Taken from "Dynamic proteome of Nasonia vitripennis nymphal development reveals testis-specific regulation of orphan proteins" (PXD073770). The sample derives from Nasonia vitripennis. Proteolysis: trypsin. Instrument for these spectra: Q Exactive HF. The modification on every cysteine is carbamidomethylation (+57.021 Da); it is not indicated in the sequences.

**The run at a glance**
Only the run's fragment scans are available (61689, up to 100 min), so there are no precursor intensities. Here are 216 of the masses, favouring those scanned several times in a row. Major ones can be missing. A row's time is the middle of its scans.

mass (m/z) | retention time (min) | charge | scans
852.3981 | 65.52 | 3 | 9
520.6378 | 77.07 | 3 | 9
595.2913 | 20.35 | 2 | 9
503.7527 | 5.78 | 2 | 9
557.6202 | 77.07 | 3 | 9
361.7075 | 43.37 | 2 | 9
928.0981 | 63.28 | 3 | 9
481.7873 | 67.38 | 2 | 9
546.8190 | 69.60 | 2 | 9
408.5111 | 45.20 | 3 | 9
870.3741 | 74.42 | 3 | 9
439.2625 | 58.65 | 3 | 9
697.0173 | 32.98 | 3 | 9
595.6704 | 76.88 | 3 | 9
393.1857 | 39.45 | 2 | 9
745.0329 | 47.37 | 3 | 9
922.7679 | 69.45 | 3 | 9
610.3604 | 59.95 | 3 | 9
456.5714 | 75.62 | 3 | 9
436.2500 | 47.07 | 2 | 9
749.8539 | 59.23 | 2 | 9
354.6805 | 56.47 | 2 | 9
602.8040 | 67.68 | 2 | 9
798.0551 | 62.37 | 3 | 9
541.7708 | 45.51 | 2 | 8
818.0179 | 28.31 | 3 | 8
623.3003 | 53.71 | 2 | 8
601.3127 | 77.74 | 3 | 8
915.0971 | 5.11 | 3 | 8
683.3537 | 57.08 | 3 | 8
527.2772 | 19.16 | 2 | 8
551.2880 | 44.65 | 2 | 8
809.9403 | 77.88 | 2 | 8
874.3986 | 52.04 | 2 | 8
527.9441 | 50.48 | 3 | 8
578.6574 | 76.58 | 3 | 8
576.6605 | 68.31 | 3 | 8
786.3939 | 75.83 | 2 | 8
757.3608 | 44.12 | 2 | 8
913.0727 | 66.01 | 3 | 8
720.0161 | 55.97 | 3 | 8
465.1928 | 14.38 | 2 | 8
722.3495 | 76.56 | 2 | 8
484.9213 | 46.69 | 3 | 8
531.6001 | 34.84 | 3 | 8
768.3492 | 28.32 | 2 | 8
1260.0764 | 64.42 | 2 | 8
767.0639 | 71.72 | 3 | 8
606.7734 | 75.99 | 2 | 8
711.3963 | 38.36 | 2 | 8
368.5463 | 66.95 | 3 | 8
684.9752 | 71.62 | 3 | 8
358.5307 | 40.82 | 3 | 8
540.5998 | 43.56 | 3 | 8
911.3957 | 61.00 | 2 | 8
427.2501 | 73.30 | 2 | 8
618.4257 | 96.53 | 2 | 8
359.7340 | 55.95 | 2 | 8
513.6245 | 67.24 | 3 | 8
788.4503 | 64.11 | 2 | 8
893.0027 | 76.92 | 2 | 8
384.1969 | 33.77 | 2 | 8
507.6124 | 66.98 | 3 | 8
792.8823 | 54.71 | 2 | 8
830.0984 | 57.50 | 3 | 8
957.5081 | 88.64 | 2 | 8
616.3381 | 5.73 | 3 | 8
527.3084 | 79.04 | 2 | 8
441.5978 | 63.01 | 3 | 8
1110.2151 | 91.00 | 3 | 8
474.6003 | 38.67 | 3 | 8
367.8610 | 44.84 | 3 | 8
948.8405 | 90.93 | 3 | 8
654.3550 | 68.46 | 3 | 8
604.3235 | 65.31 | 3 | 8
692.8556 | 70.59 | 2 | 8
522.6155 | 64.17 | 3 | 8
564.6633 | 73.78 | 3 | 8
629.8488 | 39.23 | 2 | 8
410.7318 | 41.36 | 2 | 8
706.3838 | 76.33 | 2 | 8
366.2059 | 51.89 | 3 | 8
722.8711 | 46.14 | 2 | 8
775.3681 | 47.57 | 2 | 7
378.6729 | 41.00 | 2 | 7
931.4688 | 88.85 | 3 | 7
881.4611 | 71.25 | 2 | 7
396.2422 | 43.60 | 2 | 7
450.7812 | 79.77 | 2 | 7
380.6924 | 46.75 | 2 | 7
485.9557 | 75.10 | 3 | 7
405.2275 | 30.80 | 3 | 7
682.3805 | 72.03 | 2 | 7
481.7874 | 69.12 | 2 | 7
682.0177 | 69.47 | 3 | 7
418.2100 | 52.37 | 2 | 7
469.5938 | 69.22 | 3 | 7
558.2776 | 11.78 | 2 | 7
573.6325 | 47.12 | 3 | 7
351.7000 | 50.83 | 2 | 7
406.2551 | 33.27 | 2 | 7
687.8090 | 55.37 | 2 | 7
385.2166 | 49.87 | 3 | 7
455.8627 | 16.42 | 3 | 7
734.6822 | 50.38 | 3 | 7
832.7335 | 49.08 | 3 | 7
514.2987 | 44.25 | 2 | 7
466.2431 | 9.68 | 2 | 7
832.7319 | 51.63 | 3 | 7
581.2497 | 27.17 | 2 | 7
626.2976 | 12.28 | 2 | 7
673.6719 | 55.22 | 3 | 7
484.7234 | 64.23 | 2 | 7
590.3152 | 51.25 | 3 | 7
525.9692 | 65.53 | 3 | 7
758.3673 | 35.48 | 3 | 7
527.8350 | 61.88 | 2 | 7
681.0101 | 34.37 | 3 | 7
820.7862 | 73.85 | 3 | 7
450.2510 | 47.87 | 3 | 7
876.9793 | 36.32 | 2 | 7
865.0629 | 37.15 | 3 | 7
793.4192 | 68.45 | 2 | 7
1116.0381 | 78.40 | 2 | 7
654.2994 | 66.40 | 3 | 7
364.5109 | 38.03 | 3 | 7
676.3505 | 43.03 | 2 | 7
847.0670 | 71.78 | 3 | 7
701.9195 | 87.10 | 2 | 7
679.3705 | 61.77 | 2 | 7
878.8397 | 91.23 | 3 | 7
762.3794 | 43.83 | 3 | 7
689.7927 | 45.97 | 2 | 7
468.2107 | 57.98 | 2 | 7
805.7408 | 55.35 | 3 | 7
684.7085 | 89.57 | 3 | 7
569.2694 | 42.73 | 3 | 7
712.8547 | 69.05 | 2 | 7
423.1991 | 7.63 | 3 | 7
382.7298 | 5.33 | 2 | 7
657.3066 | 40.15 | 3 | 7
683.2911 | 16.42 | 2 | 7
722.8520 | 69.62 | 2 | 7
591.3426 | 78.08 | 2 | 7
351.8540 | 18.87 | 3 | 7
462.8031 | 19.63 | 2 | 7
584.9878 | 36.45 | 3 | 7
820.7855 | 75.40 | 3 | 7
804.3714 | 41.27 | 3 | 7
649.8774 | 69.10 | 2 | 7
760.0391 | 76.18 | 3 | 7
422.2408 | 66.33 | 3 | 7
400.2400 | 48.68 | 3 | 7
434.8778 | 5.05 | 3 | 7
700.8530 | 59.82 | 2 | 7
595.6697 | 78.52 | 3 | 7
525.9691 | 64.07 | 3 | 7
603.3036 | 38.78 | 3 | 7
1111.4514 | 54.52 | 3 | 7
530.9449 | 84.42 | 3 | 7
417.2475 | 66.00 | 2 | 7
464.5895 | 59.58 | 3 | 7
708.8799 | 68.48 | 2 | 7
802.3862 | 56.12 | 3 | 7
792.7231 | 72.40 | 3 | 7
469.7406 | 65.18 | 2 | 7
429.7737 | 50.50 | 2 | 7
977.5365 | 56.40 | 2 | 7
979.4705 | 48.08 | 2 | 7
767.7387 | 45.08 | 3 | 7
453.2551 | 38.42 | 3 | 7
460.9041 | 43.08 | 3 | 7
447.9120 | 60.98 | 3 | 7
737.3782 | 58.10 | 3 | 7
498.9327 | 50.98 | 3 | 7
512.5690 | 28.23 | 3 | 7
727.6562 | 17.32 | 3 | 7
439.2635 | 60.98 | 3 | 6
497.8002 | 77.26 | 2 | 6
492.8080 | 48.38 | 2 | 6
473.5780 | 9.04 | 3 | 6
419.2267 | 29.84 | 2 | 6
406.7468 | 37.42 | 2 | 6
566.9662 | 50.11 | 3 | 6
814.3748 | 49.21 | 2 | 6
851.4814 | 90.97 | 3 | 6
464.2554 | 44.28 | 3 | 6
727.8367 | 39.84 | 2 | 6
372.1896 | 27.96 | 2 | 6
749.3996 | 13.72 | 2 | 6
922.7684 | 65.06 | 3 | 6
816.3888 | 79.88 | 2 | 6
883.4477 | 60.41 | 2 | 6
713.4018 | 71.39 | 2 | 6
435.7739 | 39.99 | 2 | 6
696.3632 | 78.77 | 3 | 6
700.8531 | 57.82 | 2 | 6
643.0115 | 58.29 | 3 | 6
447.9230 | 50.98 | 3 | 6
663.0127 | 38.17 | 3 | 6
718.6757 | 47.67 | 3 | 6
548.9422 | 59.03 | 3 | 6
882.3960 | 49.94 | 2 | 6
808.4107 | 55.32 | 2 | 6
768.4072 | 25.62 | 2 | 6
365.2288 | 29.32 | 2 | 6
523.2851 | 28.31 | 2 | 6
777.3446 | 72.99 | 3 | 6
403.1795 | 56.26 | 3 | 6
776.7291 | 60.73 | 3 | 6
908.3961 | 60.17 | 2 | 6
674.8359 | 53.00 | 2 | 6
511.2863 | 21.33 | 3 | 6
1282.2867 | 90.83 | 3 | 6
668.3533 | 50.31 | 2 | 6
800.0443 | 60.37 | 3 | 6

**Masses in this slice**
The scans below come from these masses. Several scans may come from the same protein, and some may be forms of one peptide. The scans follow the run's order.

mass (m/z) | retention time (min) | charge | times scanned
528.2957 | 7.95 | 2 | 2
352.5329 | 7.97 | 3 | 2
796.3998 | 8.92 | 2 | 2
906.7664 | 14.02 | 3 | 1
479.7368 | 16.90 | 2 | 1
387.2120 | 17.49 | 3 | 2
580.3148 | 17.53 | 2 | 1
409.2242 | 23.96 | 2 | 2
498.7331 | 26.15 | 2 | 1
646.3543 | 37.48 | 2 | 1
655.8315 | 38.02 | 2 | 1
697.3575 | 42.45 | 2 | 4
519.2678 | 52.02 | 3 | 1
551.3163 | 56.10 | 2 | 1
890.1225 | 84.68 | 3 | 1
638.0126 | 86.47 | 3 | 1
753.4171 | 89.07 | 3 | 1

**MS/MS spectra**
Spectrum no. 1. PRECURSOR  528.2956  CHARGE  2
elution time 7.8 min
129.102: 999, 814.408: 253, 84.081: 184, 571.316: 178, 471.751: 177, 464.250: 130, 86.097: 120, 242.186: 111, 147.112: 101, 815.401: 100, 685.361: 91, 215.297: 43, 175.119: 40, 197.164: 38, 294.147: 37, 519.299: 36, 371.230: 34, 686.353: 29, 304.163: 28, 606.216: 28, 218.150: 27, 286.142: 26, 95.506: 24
Matched peaks: 84.081 immonium K-NH3; 86.097 immonium L/I; 129.102 y1-H2O; 147.112 y1; 218.150 y2; 242.186 b2; 371.230 b3; 471.751 y9++; 571.316 y6; 685.361 y7; 814.408 y8
Leading candidate: LKENPGQAAK (near certain)
Source protein: V-type proton ATPase subunit H (100121857, A0A7M7LJL1)

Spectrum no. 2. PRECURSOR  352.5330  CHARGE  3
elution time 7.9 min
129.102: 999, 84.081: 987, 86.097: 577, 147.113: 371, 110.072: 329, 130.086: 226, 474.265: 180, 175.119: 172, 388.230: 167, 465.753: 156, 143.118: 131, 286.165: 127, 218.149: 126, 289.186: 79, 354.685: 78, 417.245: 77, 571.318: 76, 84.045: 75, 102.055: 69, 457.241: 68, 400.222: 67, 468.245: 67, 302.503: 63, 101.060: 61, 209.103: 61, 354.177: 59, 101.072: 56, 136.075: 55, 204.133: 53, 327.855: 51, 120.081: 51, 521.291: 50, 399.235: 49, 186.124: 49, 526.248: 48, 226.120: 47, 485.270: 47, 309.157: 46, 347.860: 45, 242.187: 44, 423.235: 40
Same neutral mass as scan 1, in a different charge state and at about the same time. The peaks in common include scan 1's b2, y1, y2 and y6.
Matched peaks: 84.045 immonium E-H2O; 84.081 immonium K-NH3; 86.097 immonium L/I; 101.072 immonium Q; 102.055 immonium E; 129.102 y1-H2O; 130.086 y1-NH3; 147.113 y1; 218.149 y2; 242.187 b2; 286.165 y6++; 289.186 y3; 354.177 PGQA internal; 399.235 y4-H2O; 400.222 y4-NH3; 417.245 y4; 457.241 y5-NH3; 468.245 b4-NH3; 474.265 y5; 485.270 b4; 571.318 y6
Leading candidate: LKENPGQAAK (near certain)
Source protein: V-type proton ATPase subunit H (100121857, A0A7M7LJL1)

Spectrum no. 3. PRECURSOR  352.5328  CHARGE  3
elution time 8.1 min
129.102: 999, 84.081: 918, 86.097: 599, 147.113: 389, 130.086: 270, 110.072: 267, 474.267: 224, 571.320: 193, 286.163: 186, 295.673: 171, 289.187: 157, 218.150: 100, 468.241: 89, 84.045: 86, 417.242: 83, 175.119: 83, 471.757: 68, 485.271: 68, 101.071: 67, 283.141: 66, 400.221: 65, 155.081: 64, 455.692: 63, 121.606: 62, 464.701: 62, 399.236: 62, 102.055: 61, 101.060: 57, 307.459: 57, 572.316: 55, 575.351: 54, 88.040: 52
The same neutral mass as scan 1, at another charge and at about the same time. Recurring here: scan 1's y1, y2, y6 and y9++.
Matched peaks: 84.045 immonium E-H2O; 84.081 immonium K-NH3; 86.097 immonium L/I; 101.071 immonium Q; 102.055 immonium E; 129.102 y1-H2O; 130.086 y1-NH3; 147.113 y1; 155.081 PG internal; 218.150 y2; 283.141 PGQ internal; 286.163 y6++; 289.187 y3; 399.236 y4-H2O; 400.221 y4-NH3; 417.242 y4; 468.241 b4-NH3; 471.757 y9++; 474.267 y5; 485.271 b4; 571.320 y6
Leading candidate: LKENPGQAAK (near certain)
Source protein: V-type proton ATPase subunit H (100121857, A0A7M7LJL1)

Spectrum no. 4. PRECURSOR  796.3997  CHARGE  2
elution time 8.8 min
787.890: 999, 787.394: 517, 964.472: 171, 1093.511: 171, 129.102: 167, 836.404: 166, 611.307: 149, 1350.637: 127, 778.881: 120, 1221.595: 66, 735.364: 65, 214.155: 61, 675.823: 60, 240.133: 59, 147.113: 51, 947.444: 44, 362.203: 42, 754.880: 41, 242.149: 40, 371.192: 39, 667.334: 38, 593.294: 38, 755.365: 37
Matched peaks: 129.102 y1-H2O; 147.113 y1; 214.155 a2; 242.149 b2; 362.203 y4; 371.192 b3; 611.307 y13++; 675.823 y14++; 735.364 y9; 787.394 p-H2O++; 787.890 p-NH3++; 836.404 y10; 947.444 y11-NH3; 964.472 y11; 1093.511 y12; 1221.595 y13; 1350.637 y14
Leading candidate: QLEKEQTGSTGASGAK (near certain)
Source protein: V-type proton ATPase subunit H (100121857, A0A7M7LJL1)

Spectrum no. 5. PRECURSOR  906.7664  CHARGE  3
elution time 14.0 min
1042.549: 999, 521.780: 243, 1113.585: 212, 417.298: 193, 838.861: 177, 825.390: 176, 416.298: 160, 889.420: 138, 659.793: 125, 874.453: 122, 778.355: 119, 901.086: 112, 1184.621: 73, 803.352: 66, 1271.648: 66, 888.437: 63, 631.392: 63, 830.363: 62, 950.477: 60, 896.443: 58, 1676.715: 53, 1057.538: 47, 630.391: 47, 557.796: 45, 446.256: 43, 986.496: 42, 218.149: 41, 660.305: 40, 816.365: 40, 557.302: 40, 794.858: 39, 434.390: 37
Matched peaks: no ion series assigned
Leading candidate: unidentified

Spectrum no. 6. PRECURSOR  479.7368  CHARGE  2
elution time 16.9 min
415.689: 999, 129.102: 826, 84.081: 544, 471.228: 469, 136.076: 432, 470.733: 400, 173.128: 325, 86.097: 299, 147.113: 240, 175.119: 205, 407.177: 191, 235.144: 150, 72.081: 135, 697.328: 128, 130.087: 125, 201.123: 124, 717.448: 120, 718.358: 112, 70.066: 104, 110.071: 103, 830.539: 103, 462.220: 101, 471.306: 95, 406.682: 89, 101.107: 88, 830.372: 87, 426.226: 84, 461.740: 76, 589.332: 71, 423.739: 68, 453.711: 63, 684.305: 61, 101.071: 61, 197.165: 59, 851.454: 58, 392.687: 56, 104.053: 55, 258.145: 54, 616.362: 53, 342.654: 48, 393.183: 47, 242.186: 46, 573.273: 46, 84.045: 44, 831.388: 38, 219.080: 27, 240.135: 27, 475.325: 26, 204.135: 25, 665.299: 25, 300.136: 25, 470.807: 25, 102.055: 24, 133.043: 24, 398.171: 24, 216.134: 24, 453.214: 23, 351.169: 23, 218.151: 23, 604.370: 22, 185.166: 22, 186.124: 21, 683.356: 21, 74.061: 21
Matched peaks: no ion series assigned
Leading candidate: unidentified

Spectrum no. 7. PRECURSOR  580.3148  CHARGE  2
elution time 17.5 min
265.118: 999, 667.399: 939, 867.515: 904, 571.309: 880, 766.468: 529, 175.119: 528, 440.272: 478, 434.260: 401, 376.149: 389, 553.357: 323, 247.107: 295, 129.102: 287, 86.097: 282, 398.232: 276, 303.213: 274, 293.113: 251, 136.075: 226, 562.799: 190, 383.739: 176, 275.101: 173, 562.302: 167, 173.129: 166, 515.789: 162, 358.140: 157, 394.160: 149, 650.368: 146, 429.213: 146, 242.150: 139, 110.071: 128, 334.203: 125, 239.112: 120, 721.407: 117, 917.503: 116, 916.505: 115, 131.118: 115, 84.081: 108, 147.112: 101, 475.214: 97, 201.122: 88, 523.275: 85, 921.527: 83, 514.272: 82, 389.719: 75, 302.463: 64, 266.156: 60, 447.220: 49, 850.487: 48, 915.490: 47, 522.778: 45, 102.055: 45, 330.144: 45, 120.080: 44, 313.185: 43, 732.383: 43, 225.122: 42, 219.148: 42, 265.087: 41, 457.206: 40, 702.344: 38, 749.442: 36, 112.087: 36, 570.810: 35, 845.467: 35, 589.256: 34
Matched peaks: 84.081 immonium K-NH3; 86.097 immonium L/I; 102.055 a1; 110.071 immonium H; 112.087 immonium R-NH3; 136.075 immonium Y; 173.129 TV-CO internal; 175.119 y1; 201.122 TV internal; 265.118 a2; 275.101 b2-H2O; 293.113 b2; 303.213 y2; 334.203 y5++; 376.149 b3-H2O; 383.739 y6++; 394.160 b3; 429.213 b7++; 434.260 y7++; 440.272 y3; 475.214 b4-H2O; 515.789 y8++; 553.357 y4; 571.309 p-H2O++; 589.256 b5-H2O; 650.368 y5-NH3; 667.399 y5; 702.344 b6-H2O; 749.442 y6-NH3; 766.468 y6; 850.487 y7-NH3; 867.515 y7
Leading candidate: EYTVNLHKR (near certain)
Source protein: Large ribosomal subunit protein eL31 (100117921, A0A7M7H4W1)

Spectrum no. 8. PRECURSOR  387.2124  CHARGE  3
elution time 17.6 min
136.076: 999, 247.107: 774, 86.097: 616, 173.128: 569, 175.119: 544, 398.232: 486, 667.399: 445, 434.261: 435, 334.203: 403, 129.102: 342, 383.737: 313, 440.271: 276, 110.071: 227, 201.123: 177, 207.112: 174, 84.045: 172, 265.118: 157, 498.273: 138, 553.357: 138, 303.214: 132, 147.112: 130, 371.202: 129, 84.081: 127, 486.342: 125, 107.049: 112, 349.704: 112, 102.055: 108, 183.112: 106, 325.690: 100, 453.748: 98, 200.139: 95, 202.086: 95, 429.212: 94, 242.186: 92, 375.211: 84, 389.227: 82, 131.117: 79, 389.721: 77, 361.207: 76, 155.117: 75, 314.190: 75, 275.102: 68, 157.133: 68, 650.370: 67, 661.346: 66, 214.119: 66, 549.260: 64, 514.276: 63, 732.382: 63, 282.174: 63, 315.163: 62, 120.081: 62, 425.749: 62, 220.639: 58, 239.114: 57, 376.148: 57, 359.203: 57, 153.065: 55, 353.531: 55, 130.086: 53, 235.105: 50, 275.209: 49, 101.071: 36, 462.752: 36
Same neutral mass as scan 7, in a different charge state and at about the same time. The peaks in common include that scan's y1, y2, y3, y4, y5, y5++, y6++ and y7++.
Matched peaks: 84.045 immonium E-H2O; 84.081 immonium K-NH3; 86.097 immonium L/I; 102.055 a1; 110.071 immonium H; 136.076 immonium Y; 173.128 TV-CO internal; 175.119 y1; 183.112 TV-H2O internal; 201.123 TV internal; 214.119 VN internal; 220.639 y3++; 265.118 a2; 275.102 b2-H2O; 303.214 y2; 315.163 TVN internal; 325.690 y5-NH3++; 334.203 y5++; 376.148 b3-H2O; 383.737 y6++; 425.749 y7-NH3++; 429.212 b7++; 434.261 y7++; 440.271 y3; 553.357 y4; 650.370 y5-NH3; 667.399 y5
Leading candidate: EYTVNLHKR (near certain)
Source protein: Large ribosomal subunit protein eL31 (100117921, A0A7M7H4W1)

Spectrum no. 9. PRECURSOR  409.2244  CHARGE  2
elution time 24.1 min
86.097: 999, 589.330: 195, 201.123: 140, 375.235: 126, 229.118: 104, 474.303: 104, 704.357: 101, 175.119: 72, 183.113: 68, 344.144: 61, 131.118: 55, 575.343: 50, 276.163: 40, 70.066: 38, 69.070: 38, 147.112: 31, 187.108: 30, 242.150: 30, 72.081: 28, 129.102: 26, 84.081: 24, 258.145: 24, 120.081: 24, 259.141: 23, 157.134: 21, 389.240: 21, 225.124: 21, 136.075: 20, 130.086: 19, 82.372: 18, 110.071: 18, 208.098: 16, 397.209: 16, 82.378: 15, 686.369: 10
Matched peaks: 72.081 immonium V; 86.097 immonium L/I; 175.119 y1; 201.123 a2; 229.118 b2; 259.141 y2-NH3; 276.163 y2; 344.144 b3; 375.235 y3; 474.303 y4; 589.330 y5; 704.357 y6
Leading candidate: IDDVVTR (near certain)
Source protein: Large ribosomal subunit protein eL31 (100117921, A0A7M7H4W1)

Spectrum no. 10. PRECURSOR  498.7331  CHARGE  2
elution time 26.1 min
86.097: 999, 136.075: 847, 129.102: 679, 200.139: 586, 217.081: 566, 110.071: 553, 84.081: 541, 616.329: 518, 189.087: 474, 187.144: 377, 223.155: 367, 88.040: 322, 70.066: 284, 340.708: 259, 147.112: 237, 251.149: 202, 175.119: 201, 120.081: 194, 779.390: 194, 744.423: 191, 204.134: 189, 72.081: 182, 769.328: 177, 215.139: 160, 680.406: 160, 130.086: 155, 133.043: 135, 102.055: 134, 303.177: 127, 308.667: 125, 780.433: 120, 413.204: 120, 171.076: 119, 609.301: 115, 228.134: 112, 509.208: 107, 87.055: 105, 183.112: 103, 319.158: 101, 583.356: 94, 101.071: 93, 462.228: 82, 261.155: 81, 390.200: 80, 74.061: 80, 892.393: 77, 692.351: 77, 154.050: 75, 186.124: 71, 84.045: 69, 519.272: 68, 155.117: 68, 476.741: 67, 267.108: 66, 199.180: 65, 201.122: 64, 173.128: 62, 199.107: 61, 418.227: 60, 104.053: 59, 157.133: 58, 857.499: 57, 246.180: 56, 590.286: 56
Matched peaks: 84.081 immonium K-NH3; 86.097 immonium L/I; 87.055 a1; 120.081 immonium F; 129.102 y1-H2O; 130.086 y1-NH3; 133.043 immonium C(cam); 147.112 y1; 200.139 a2; 228.134 b2; 462.228 y4; 609.301 y5; 769.328 y6
Leading candidate: NLCFNNSK (near certain)
Source protein: Synembryn (A0A7M7G9Q7)

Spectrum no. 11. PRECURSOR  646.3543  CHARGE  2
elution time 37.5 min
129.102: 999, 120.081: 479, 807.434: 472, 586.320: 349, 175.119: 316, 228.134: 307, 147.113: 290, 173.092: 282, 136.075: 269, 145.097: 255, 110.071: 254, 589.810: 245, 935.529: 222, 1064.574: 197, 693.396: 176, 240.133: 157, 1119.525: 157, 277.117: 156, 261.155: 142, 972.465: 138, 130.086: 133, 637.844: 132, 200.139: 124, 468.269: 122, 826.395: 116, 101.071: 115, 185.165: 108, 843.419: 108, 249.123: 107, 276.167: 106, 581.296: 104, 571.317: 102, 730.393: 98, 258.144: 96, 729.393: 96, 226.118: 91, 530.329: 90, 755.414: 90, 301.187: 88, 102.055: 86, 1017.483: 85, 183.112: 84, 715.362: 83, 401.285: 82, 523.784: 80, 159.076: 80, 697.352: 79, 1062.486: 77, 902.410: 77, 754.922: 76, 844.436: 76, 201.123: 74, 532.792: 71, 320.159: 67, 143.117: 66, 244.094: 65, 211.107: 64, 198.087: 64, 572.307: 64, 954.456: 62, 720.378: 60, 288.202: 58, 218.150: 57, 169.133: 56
Matched peaks: 102.055 immonium E; 136.075 immonium Y; 175.119 y1; 200.139 a2; 211.107 b2-NH3; 228.134 b2; 288.202 y2; 401.285 y3; 468.269 y7++; 523.784 y8-H2O++; 530.329 y4; 532.792 y8++; 589.810 y9++; 637.844 p-NH3++; 693.396 y5; 807.434 y6; 935.529 y7; 1064.574 y8
Leading candidate: LNEKNYELLR (near certain)
Source protein: V-type proton ATPase subunit H (100121857, A0A7M7LJL1)
Probably mixed in: TAFEQEPDLNK, 2+, precursor 646.31. Ions: 147.113 y1; 173.092 b2; 261.155 y2; 320.159 b3; 586.320 y5; 715.362 y6; 843.419 y7; 972.465 y8; 1119.525 y9

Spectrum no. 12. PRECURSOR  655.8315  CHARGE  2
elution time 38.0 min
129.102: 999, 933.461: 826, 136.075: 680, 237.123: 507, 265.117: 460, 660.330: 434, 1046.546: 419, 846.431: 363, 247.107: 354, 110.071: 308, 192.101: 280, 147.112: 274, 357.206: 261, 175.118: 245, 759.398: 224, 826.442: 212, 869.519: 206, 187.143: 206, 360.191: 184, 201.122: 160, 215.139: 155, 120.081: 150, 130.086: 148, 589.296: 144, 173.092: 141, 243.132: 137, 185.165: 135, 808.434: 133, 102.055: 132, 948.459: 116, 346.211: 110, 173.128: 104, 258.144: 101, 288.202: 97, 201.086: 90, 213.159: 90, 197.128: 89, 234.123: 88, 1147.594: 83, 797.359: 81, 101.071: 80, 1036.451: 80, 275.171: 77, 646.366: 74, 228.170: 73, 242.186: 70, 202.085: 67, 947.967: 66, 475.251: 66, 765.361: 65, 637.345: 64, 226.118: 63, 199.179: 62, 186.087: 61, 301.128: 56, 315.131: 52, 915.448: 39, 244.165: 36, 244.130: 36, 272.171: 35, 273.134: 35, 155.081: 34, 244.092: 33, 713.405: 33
Matched peaks: 101.071 immonium Q; 102.055 immonium E; 129.102 y1-H2O; 130.086 y1-NH3; 136.075 immonium Y; 147.112 y1; 173.092 EA-CO internal; 173.128 IS-CO internal; 186.087 AN internal; 187.143 TI-CO internal; 197.128 TI-H2O internal; 201.086 EA internal; 201.122 IS internal; 215.139 TI internal; 237.123 a2; 244.092 NE internal; 247.107 b2-H2O; 258.144 y2-NH3; 265.117 b2; 275.171 y2; 315.131 ANE internal; 346.211 y3; 360.191 b3-H2O; 475.251 y4; 589.296 y5; 660.330 y6; 759.398 y7; 846.431 y8; 915.448 y9-H2O; 933.461 y9; 1046.546 y10; 1147.594 y11
Leading candidate: YTISSVANEAQK (near certain)
Source protein: Synembryn (A0A7M7G9Q7)

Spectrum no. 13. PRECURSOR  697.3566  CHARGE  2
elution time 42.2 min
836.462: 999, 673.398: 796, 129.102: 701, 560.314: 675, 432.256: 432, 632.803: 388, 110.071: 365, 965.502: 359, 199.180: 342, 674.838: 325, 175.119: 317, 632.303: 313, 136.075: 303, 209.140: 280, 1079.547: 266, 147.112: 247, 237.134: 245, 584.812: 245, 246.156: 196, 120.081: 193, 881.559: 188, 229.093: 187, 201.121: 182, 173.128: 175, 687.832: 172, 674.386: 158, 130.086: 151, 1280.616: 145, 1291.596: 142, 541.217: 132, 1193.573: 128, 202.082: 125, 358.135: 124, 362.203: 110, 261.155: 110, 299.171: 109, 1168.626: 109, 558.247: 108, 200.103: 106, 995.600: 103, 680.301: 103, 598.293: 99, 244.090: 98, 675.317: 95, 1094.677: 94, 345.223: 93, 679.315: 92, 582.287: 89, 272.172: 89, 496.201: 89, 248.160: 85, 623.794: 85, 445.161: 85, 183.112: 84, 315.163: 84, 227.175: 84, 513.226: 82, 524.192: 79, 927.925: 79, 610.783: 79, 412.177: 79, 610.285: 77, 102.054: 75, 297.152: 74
Matched peaks: 102.054 immonium E; 136.075 immonium Y; 173.128 a2; 175.119 y1; 183.112 b2-H2O; 201.121 b2; 202.082 SN internal; 229.093 NN internal; 244.090 NE internal; 246.156 y2; 297.152 b3-H2O; 315.163 b3; 345.223 y3; 358.135 NNE internal; 412.177 b4-NH3; 432.256 y4; 558.247 b5; 560.314 y5; 632.303 y11-NH3++; 632.803 y11-NH3++ iso1; 673.398 y6; 836.462 y7; 965.502 y8; 1079.547 y9; 1280.616 y11
Leading candidate: LSNNEYIQSVAR (near certain)
Source protein: V-type proton ATPase subunit H (100121857, A0A7M7LJL1)

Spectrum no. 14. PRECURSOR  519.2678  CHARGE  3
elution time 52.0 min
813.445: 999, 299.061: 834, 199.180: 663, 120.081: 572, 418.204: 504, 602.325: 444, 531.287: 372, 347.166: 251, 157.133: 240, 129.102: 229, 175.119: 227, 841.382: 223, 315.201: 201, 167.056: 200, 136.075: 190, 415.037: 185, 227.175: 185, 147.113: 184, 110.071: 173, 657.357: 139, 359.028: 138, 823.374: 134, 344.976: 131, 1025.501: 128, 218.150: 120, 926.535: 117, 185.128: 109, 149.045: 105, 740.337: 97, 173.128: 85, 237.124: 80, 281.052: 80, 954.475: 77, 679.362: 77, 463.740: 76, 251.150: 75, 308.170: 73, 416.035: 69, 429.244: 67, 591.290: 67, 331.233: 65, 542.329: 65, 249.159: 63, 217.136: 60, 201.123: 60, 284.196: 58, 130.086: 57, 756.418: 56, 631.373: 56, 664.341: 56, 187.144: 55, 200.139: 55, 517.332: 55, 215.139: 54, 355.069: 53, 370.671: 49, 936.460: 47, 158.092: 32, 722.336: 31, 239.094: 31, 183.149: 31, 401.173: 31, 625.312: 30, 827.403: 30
Matched peaks: 110.071 immonium H; 158.092 y1-NH3; 175.119 y1; 347.166 y3; 370.671 b6++; 401.173 y4-NH3; 418.204 y4; 531.287 y5; 602.325 y6; 625.312 b5; 722.336 b6-H2O; 740.337 b6; 823.374 b7-H2O; 841.382 b7; 936.460 b8-H2O; 954.475 b8; 1025.501 b9
Leading candidate: LCTHLDTIALAGDR (near certain)
Source protein: MIF4G domain-containing protein (100679186, A0A7M7J2W5)

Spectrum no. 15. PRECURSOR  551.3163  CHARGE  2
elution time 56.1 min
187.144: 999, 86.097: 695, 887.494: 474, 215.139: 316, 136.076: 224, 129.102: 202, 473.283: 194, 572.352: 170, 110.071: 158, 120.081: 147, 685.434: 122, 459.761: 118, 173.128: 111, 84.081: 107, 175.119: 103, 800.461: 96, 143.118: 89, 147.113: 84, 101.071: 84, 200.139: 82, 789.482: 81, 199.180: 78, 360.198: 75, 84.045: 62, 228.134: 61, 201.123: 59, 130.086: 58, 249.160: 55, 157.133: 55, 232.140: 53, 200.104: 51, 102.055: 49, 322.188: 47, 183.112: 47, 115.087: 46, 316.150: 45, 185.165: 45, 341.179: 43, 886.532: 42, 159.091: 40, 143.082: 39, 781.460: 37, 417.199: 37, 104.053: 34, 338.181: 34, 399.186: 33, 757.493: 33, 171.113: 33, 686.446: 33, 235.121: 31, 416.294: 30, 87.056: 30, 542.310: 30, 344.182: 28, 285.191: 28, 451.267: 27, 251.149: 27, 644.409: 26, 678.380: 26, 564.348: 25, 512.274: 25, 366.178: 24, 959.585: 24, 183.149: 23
Matched peaks: 84.045 immonium Q-NH3; 86.097 immonium L/I; 101.071 immonium Q; 173.128 LS-CO internal; 175.119 y1; 183.112 LS-H2O internal; 187.144 a2; 201.123 LS internal; 215.139 b2; 232.140 y2; 316.150 LSD internal; 360.198 y3; 399.186 b4-H2O; 417.199 b4; 473.283 y4; 512.274 b5-H2O; 542.310 p-H2O++; 572.352 y5; 685.434 y6; 800.461 y7; 887.494 y8
Leading candidate: TLSDLVIQGR (near certain)
Source protein: MIF4G domain-containing protein (100679186, A0A7M7J2W5)

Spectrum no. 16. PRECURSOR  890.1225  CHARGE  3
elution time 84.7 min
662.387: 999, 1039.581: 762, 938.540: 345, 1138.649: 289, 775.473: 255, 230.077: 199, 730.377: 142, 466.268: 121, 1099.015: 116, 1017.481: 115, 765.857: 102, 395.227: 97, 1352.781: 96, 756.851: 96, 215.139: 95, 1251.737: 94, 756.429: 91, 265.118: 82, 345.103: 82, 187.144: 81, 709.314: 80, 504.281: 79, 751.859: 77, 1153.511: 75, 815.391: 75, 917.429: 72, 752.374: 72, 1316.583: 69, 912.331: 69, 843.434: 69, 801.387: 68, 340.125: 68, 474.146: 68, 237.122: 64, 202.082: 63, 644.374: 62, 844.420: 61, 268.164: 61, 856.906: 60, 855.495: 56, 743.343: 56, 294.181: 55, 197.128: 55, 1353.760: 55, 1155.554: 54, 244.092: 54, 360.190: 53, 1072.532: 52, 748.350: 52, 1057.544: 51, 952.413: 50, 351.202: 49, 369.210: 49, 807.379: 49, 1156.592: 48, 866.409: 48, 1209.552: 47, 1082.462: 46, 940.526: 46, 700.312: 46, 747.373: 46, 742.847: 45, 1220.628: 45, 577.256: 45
Matched peaks: 187.144 TL-CO internal; 197.128 PV internal; 202.082 a2; 215.139 TL internal; 230.077 b2; 237.122 YT-CO internal; 265.118 YT internal; 268.164 PVA internal; 294.181 y2; 345.103 b3; 369.210 PVAT internal; 395.227 y3; 466.268 y4; 474.146 b4; 577.256 b10++; 644.374 y6-H2O; 662.387 y6; 700.312 b12-H2O++; 709.314 b12++; 756.851 b13-H2O++; 765.857 b13++; 775.473 y7; 815.391 b14++; 856.906 b15-H2O++; 912.331 b8; 938.540 y8; 1039.581 y9; 1138.649 y10; 1153.511 b10; 1251.737 y11; 1316.583 b11; 1352.781 y12
Leading candidate: NDDEDSVHKLYTLVTYIPVATFK (near certain)
Source protein: Large ribosomal subunit protein eL31 (100117921, A0A7M7H4W1)

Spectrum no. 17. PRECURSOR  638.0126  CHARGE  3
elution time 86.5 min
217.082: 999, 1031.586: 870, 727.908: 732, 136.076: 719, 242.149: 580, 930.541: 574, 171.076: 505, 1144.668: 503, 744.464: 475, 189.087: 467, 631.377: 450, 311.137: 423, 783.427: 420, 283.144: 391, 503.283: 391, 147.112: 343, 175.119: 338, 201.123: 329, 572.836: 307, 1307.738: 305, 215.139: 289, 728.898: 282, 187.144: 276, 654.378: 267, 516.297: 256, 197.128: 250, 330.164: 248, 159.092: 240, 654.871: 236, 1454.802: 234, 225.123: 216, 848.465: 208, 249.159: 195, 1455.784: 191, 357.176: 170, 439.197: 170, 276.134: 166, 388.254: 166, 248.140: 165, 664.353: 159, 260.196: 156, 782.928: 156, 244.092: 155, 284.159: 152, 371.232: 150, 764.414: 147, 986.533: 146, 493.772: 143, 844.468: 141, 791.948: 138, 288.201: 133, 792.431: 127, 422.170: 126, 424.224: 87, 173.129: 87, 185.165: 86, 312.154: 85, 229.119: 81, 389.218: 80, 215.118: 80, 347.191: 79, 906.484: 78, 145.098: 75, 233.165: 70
Matched peaks: 136.076 immonium Y; 147.112 y1; 159.092 immonium W; 187.144 LT-CO internal; 189.087 a2; 197.128 LT-H2O internal; 201.123 DL-CO internal; 215.139 LT internal; 217.082 b2; 229.119 DL internal; 242.149 LQ internal; 244.092 DQ internal; 248.140 QF-CO internal; 260.196 y2; 276.134 QF internal; 283.144 FY-CO internal; 311.137 FY internal; 312.154 b3-H2O; 330.164 b3; 357.176 DLQ internal; 371.232 y3-NH3; 388.254 y3; 389.218 LQF internal; 424.224 FYL internal; 439.197 QFY internal; 503.283 y4; 516.297 y8++; 572.836 y9++; 631.377 y5; 654.378 y10++; 727.908 y11++; 744.464 y6; 782.928 y12-H2O++; 783.427 y12-NH3++; 930.541 y7; 1031.586 y8; 1144.668 y9; 1307.738 y10; 1454.802 y11
Leading candidate: TDLQFYLTWLKDQLK (near certain)
Source protein: V-type proton ATPase subunit H (100121857, A0A7M7LJL1)

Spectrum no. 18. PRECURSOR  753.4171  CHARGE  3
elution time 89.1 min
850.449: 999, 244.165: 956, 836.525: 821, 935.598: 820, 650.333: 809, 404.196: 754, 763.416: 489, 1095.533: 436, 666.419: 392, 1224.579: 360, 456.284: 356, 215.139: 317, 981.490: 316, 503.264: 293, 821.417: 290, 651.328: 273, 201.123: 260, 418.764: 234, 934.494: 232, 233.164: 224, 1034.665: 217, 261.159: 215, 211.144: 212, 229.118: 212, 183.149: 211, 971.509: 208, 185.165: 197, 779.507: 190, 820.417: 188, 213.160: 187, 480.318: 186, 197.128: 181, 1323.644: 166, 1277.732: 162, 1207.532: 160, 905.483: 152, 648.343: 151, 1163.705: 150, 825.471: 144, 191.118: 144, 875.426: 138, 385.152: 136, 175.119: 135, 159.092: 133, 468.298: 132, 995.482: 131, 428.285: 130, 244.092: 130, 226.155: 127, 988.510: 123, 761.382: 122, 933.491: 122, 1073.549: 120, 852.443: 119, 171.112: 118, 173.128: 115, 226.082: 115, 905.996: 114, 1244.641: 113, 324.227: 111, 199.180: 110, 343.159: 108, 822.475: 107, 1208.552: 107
Matched peaks: 171.112 LG internal; 173.128 SI-CO internal; 201.123 SI internal; 211.144 b2-NH3; 226.082 EN-H2O internal; 226.155 y2-H2O; 229.118 DI internal; 233.164 IF-CO internal; 244.092 EN internal; 244.165 y2; 261.159 IF internal; 324.227 IPI internal; 343.159 VEN internal; 404.196 y3; 418.764 b8++; 428.285 a4; 456.284 b4; 468.298 b9++; 480.318 PILGV internal; 503.264 y4; 650.333 y5; 666.419 b6; 763.416 y6; 779.507 b7; 836.525 b8; 850.449 y7; 935.598 b9; 981.490 y8; 1034.665 b10; 1095.533 y9; 1163.705 b11; 1224.579 y10; 1323.644 y11
Leading candidate: KVDIPILGVVENMSIFVCPK (near certain)
Source protein: Cytosolic Fe-S cluster assembly factor NUBP1 homolog (100124139, A0A7M7ISS5)

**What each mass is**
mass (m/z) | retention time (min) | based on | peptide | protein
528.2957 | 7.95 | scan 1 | LKENPGQAAK | V-type proton ATPase subunit H (A0A7M7LJL1)
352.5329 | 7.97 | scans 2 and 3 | LKENPGQAAK | V-type proton ATPase subunit H (A0A7M7LJL1)
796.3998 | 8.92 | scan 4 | QLEKEQTGSTGASGAK | V-type proton ATPase subunit H (A0A7M7LJL1)
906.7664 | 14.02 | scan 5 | unknown | -
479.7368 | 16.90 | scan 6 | unknown | -
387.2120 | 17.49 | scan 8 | EYTVNLHKR | Large ribosomal subunit protein eL31 (A0A7M7H4W1)
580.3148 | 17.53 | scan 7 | EYTVNLHKR | Large ribosomal subunit protein eL31 (A0A7M7H4W1)
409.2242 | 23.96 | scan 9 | IDDVVTR | Large ribosomal subunit protein eL31 (A0A7M7H4W1)
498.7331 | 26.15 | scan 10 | NLCFNNSK | Synembryn (A0A7M7G9Q7)
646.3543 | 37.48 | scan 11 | LNEKNYELLR | V-type proton ATPase subunit H (A0A7M7LJL1)
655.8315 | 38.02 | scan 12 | YTISSVANEAQK | Synembryn (A0A7M7G9Q7)
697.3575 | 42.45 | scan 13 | LSNNEYIQSVAR | V-type proton ATPase subunit H (A0A7M7LJL1)
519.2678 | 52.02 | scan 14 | LCTHLDTIALAGDR | MIF4G domain-containing protein (A0A7M7J2W5)
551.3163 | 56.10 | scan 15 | TLSDLVIQGR | MIF4G domain-containing protein (A0A7M7J2W5)
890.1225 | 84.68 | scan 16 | NDDEDSVHKLYTLVTYIPVATFK | Large ribosomal subunit protein eL31 (A0A7M7H4W1)
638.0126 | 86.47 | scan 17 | TDLQFYLTWLKDQLK | V-type proton ATPase subunit H (A0A7M7LJL1)
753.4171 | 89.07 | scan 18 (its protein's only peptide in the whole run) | KVDIPILGVVENMSIFVCPK | Cytosolic Fe-S cluster assembly factor NUBP1 homolog (A0A7M7ISS5) (rests on one peptide)

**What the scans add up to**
- Scans 1, 2, 3, 4, 11, 13 and 17: 5 peptides of V-type proton ATPase subunit H (100121857, A0A7M7LJL1). These scans cover residues 74-83, 167-193, 373-382 and 460-475 of its 484 residues.
- Scans 7, 8, 9 and 16: 3 peptides of Large ribosomal subunit protein eL31 (100117921, A0A7M7H4W1). These scans cover residues 14-29 and 90-112 of its 124 residues.
- Scans 10 and 12: 2 peptides of Synembryn (A0A7M7G9Q7). These scans cover residues 104-115 and 247-254 of its 525 residues.
- Scans 14 and 15: 2 peptides of MIF4G domain-containing protein (100679186, A0A7M7J2W5). These scans cover residues 240-253 and 364-373 of its 489 residues.